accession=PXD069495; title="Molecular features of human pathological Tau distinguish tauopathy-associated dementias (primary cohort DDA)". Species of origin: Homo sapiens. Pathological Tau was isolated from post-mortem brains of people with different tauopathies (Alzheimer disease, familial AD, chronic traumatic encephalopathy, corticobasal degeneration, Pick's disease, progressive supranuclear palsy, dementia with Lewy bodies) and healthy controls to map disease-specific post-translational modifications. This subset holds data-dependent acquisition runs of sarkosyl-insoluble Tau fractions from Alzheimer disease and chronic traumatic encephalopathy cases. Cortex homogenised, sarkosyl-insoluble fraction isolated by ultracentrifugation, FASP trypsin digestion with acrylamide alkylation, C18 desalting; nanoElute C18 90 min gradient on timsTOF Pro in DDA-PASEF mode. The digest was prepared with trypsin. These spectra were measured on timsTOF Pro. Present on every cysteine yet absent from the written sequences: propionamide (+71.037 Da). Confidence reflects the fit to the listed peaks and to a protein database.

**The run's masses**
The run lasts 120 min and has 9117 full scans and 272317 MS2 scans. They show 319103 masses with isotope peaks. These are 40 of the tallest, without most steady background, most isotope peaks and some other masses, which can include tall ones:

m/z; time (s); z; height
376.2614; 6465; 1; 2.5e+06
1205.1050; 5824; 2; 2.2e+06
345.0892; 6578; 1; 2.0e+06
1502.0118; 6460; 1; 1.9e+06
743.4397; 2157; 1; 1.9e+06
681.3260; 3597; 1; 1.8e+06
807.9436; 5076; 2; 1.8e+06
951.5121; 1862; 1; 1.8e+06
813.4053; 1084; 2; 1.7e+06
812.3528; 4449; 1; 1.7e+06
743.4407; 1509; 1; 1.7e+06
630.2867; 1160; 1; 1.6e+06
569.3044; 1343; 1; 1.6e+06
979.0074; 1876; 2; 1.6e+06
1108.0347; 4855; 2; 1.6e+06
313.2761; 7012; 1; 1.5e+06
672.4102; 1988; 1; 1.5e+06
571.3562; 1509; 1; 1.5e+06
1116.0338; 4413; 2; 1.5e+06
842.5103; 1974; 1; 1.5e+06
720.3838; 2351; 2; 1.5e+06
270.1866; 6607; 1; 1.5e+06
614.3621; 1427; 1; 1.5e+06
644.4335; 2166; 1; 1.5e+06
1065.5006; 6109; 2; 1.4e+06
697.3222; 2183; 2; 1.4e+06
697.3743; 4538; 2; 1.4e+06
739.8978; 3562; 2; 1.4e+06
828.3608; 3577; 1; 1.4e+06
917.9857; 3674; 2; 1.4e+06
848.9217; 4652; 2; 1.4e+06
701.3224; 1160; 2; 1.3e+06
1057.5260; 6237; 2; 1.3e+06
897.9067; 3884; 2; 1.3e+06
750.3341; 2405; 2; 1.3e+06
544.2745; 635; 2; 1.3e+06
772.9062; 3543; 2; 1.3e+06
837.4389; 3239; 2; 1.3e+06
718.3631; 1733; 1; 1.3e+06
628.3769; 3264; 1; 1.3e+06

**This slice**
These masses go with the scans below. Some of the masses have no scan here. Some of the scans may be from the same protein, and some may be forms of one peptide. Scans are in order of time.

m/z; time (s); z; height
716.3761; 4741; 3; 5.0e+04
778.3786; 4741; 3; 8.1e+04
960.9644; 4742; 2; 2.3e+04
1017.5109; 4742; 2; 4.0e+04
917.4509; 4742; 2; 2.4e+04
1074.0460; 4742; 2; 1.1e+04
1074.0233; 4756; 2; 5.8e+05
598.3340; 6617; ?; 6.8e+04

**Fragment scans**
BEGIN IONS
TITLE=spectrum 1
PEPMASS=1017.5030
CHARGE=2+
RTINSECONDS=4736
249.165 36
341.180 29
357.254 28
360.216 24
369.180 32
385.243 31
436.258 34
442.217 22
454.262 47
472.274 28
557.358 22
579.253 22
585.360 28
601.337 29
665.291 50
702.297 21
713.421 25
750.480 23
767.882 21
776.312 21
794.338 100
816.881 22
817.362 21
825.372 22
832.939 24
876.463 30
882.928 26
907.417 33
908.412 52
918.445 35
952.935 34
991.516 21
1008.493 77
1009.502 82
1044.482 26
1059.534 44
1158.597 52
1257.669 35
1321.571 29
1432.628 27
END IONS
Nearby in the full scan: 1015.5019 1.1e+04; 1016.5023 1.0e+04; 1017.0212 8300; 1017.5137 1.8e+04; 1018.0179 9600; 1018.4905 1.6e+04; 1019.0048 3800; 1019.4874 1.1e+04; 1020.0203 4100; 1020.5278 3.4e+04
Fragment annotation: 665.29 = y5 | 794.34 = y6 +E | 907.42 = y7 +L | 1044.48 = y8 +H | 1321.57 = y10 +NY | 825.37 = y13^2 +SIQ | 385.24 = b4 | 472.27 = b5 +S | 585.36 = b6 +I | 713.42 = b7 +Q | 776.31 = y6-18 | 1432.63 = y11-17 | 816.88 = y13-17^2 | 454.26 = b5-18 | 1008.49 = precursor-18^2
Peptide call: LSALSIQNYHLECNETK
Probability: 99%

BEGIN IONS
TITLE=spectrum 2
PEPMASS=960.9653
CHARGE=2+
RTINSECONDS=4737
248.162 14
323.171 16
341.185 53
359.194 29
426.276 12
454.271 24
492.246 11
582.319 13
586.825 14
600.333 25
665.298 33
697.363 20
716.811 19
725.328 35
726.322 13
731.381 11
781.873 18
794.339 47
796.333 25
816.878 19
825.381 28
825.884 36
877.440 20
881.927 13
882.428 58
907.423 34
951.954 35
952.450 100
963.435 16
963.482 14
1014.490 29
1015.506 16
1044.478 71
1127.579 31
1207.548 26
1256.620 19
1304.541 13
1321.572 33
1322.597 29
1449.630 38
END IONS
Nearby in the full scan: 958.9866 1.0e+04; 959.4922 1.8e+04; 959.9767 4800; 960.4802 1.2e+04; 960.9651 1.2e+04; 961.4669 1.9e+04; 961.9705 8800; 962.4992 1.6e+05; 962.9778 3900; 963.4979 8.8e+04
Compared with scan 1, the neutral mass is about 113.08 Da lighter. Shared peaks include that scan's y5, y6, y7, y8, y10 and y13^2. Shifted by that mass: scan 1's b5 to 359.19 (b4 here), b7 to 600.33 (b6 here).
Fragment annotation: 248.16 = y2 +TK | 665.30 = y5 +CNE | 794.34 = y6 +E | 907.42 = y7 +L | 1044.48 = y8 +H | 1207.55 = y9 +Y | 1321.57 = y10 +N | 1449.63 = y11 +Q | 725.33 = y11^2 | 781.87 = y12^2 +I | 825.38 = y13^2 +S | 881.93 = y14^2 +L | 359.19 = b4 | 600.33 = b6 +IQ | 877.44 = b8 +NY | 1014.49 = b9 +H | 1127.58 = b10 +L | 1256.62 = b11 +E | 1304.54 = y10-17 | 716.81 = y11-17^2 | 816.88 = y13-17^2 | 341.19 = b4-18 | 454.27 = b5-18 | 582.32 = b6-18 | 697.36 = b7-17 | 951.95 = precursor-18^2 | 952.45 = precursor-17^2 | 825.88 = y13^2 isotope
Peptide call: SALSIQNYHLECNETK
Probability: 99%

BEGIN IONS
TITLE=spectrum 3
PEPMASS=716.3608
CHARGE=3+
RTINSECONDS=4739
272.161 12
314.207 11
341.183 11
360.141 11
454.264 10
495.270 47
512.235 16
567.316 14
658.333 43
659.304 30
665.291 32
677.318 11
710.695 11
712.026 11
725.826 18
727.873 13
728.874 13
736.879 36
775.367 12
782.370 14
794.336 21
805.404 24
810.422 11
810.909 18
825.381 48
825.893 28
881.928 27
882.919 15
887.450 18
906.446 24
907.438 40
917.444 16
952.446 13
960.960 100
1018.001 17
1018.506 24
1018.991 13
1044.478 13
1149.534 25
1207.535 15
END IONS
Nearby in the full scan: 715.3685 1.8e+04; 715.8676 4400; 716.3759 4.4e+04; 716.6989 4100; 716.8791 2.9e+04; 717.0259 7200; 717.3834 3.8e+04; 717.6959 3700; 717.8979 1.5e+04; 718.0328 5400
Compared with scan 1, this peptide measures about 113.07 Da heavier. The peaks in common include scan 1's y5, y6, y8 and y13^2.
Fragment annotation: 665.29 = y5 | 794.34 = y6 +E | 1044.48 = y8 +HL | 1207.54 = y9 +Y | 825.38 = y13^2 | 881.93 = y14^2 +L | 917.44 = y15^2 +A | 960.96 = y16^2 +S | 314.21 = b3 +LLS | 952.45 = y16-17^2 | 710.70 = precursor-17^3 | 272.16 = int(LSA)
Peptide call: LLSALSIQNYHLECNETK
Probability: 90%

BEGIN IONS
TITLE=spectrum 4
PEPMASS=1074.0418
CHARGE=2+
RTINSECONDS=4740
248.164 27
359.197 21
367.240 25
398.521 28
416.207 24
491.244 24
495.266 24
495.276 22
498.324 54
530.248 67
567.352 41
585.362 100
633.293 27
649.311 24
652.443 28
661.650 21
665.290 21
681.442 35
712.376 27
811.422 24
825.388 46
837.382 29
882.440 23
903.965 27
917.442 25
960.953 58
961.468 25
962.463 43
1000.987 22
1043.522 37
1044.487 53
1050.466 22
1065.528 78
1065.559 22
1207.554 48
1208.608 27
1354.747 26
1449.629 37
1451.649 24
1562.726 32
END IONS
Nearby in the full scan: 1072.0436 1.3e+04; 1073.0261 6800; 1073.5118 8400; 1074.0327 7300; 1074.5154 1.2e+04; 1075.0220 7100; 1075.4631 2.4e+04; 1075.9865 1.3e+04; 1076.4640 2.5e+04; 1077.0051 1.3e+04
The same neutral mass as scan 3, in a different charge state and at about the same time. The peaks in common include scan 3's y5, y8, y9, y13^2, y15^2 and y16^2.
Fragment annotation: 248.16 = y2 +TK | 491.24 = y4 +NE | 665.29 = y5 +C | 1044.49 = y8 +HLE | 1207.55 = y9 +Y | 1449.63 = y11 +QN | 1562.73 = y12 +I | 825.39 = y13^2 +S | 917.44 = y15^2 +AL | 960.95 = y16^2 +S | 498.32 = b5 | 585.36 = b6 +S | 1000.99 = b17^2 | 359.20 = y3-18 | 367.24 = b4-18 | 567.35 = b6-18 | 1065.53 = precursor-17^2
Peptide call: LLSALSIQNYHLECNETK
Probability: 99%

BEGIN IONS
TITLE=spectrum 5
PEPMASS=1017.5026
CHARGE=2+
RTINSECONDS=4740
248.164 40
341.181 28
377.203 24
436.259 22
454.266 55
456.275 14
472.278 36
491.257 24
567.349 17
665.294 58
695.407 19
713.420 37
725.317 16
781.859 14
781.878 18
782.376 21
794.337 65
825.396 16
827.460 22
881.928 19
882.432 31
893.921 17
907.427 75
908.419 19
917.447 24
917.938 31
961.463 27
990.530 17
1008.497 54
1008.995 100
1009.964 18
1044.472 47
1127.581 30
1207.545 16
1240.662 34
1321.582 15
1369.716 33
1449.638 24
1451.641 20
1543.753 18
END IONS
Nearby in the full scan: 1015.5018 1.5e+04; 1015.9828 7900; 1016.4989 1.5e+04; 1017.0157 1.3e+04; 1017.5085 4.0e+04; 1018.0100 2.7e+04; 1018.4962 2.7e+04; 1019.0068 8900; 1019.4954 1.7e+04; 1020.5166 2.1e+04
The same precursor as scan 1 and at about the same time. Recurring here: that scan's b5, b7, y5, y6, y7, y8 and y10.
Fragment annotation: 248.16 = y2 +TK | 377.20 = y3 +E | 665.29 = y5 +CN | 794.34 = y6 +E | 907.43 = y7 +L | 1044.47 = y8 +H | 1207.55 = y9 +Y | 1321.58 = y10 +N | 1449.64 = y11 +Q | 725.32 = y11^2 | 781.86 = y12^2 +I | 825.40 = y13^2 +S | 881.93 = y14^2 +L | 917.45 = y15^2 +A | 472.28 = b5 | 713.42 = b7 +IQ | 827.46 = b8 +N | 990.53 = b9 +Y | 1127.58 = b10 +H | 1240.66 = b11 +L | 1369.72 = b12 +E | 1543.75 = b13 +C | 893.92 = b15^2 +NE | 454.27 = b5-18 | 567.35 = b6-18 | 695.41 = b7-18 | 1008.50 = precursor-18^2 | 1009.00 = precursor-17^2 | 882.43 = y14^2 isotope
Peptide call: LSALSIQNYHLECNETK
Probability: 99%

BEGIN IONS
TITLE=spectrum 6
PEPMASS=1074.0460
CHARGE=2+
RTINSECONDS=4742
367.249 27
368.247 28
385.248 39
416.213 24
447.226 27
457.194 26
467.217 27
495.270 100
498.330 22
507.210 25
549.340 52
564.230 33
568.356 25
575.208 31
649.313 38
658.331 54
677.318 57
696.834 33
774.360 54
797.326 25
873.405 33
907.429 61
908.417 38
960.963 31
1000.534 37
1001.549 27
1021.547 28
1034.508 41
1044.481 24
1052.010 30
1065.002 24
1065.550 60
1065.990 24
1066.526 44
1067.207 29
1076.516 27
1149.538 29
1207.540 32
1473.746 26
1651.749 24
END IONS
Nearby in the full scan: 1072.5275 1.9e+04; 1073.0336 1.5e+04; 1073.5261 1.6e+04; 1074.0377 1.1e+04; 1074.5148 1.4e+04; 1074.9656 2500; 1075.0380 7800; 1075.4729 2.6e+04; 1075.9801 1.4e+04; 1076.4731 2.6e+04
The same precursor as scan 4 and at about the same time. Recurring here: that scan's b5, y8, y9 and y16^2.
Fragment annotation: 907.43 = y7 | 1044.48 = y8 +H | 1207.54 = y9 +Y | 960.96 = y16^2 | 385.25 = b4 | 498.33 = b5 +L | 873.41 = y14-17^2
Peptide call: LLSALSIQNYHLECNETK
Probability: 80%

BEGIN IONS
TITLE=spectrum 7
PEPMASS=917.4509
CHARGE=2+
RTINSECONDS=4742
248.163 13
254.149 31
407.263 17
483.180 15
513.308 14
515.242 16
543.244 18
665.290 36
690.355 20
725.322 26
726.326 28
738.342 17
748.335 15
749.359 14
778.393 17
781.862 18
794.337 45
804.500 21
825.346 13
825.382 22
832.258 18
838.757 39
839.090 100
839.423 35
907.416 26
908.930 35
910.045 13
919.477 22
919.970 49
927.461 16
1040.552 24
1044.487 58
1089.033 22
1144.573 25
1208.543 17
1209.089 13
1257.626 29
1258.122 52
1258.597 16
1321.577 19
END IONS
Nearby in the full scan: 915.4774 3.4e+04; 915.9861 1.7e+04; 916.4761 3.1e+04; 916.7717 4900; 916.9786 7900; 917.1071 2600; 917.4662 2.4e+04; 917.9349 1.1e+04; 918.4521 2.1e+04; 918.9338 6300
Against scan 2, this peptide measures about 87.03 Da lighter. Shared peaks include that scan's y5, y6, y7, y8, y10, y11^2, y12^2 and y13^2. Shifted by that mass: scan 2's b6 to 513.31 (b5 here), b9 to 927.46 (b8 here), b10 to 1040.55 (b9 here).
Fragment annotation: 248.16 = y2 +TK | 665.29 = y5 +CNE | 794.34 = y6 +E | 907.42 = y7 +L | 1044.49 = y8 +H | 1321.58 = y10 +NY | 725.32 = y11^2 +Q | 781.86 = y12^2 +I | 825.38 = y13^2 +S | 513.31 = b5 | 927.46 = b8 +NYH | 1040.55 = b9 +L | 254.15 = b3-18 | 908.93 = precursor-17^2
Peptide call: ALSIQNYHLECNETK
Probability: 99%

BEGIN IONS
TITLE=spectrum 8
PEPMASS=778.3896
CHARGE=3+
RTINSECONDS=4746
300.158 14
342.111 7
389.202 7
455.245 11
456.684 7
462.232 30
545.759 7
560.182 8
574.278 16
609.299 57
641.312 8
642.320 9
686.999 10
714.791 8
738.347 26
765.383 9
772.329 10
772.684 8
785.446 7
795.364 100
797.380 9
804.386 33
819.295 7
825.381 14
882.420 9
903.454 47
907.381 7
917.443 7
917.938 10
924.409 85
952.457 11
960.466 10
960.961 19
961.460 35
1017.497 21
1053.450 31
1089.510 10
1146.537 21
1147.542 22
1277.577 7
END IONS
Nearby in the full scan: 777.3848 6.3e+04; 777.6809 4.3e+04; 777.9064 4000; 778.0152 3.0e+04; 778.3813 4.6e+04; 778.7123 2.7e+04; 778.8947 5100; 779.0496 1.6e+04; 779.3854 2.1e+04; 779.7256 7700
Relative to scan 4, this peptide measures about 186.08 Da heavier. Recurring here: scan 4's y13^2, y15^2 and y16^2.
Fragment annotation: 825.38 = y13^2 | 917.44 = y15^2 +AL | 960.96 = y16^2 +S | 1017.50 = y17^2 +L | 300.16 = b3 +DAL | 952.46 = y16-17^2 | 917.94 = y15^2 isotope | 961.46 = y16^2 isotope
Peptide call: DALLSALSIQNYHLECNETK
Probability: 60%
Looks chimeric with: AFVHWYVGEGMEEGEFSEAR/3 at m/z 777.34, with 462.23 = y4 | 609.30 = y5 | 795.36 = y7 | 804.39 = b6 | 903.45 = b7 | 924.41 = y8 | 960.47 = b8 | 1053.45 = y9 | 1089.51 = b9 | 1146.54 = b10 | 1277.58 = b11

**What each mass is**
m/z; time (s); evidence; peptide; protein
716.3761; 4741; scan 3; LLSALSIQNYHLECNETK; SPTBN1
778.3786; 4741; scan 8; DALLSALSIQNYHLECNETK (uncertain); SPTBN1, if the peptide is right
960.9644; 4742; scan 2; SALSIQNYHLECNETK; SPTBN1
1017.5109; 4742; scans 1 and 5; LSALSIQNYHLECNETK; SPTBN1
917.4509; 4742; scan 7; ALSIQNYHLECNETK; SPTBN1
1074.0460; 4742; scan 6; LLSALSIQNYHLECNETK (uncertain); SPTBN1, if the peptide is right
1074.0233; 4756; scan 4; LLSALSIQNYHLECNETK; SPTBN1
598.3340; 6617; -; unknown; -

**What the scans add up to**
- Scans 1, 2, 3, 4, 5 and 7: 4 peptides of Spectrin beta chain, non-erythrocytic 1 (SPTBN1, Q01082). These scans cover residues 951-968 of its 2364 residues. Scans 6 and 8 may belong here too.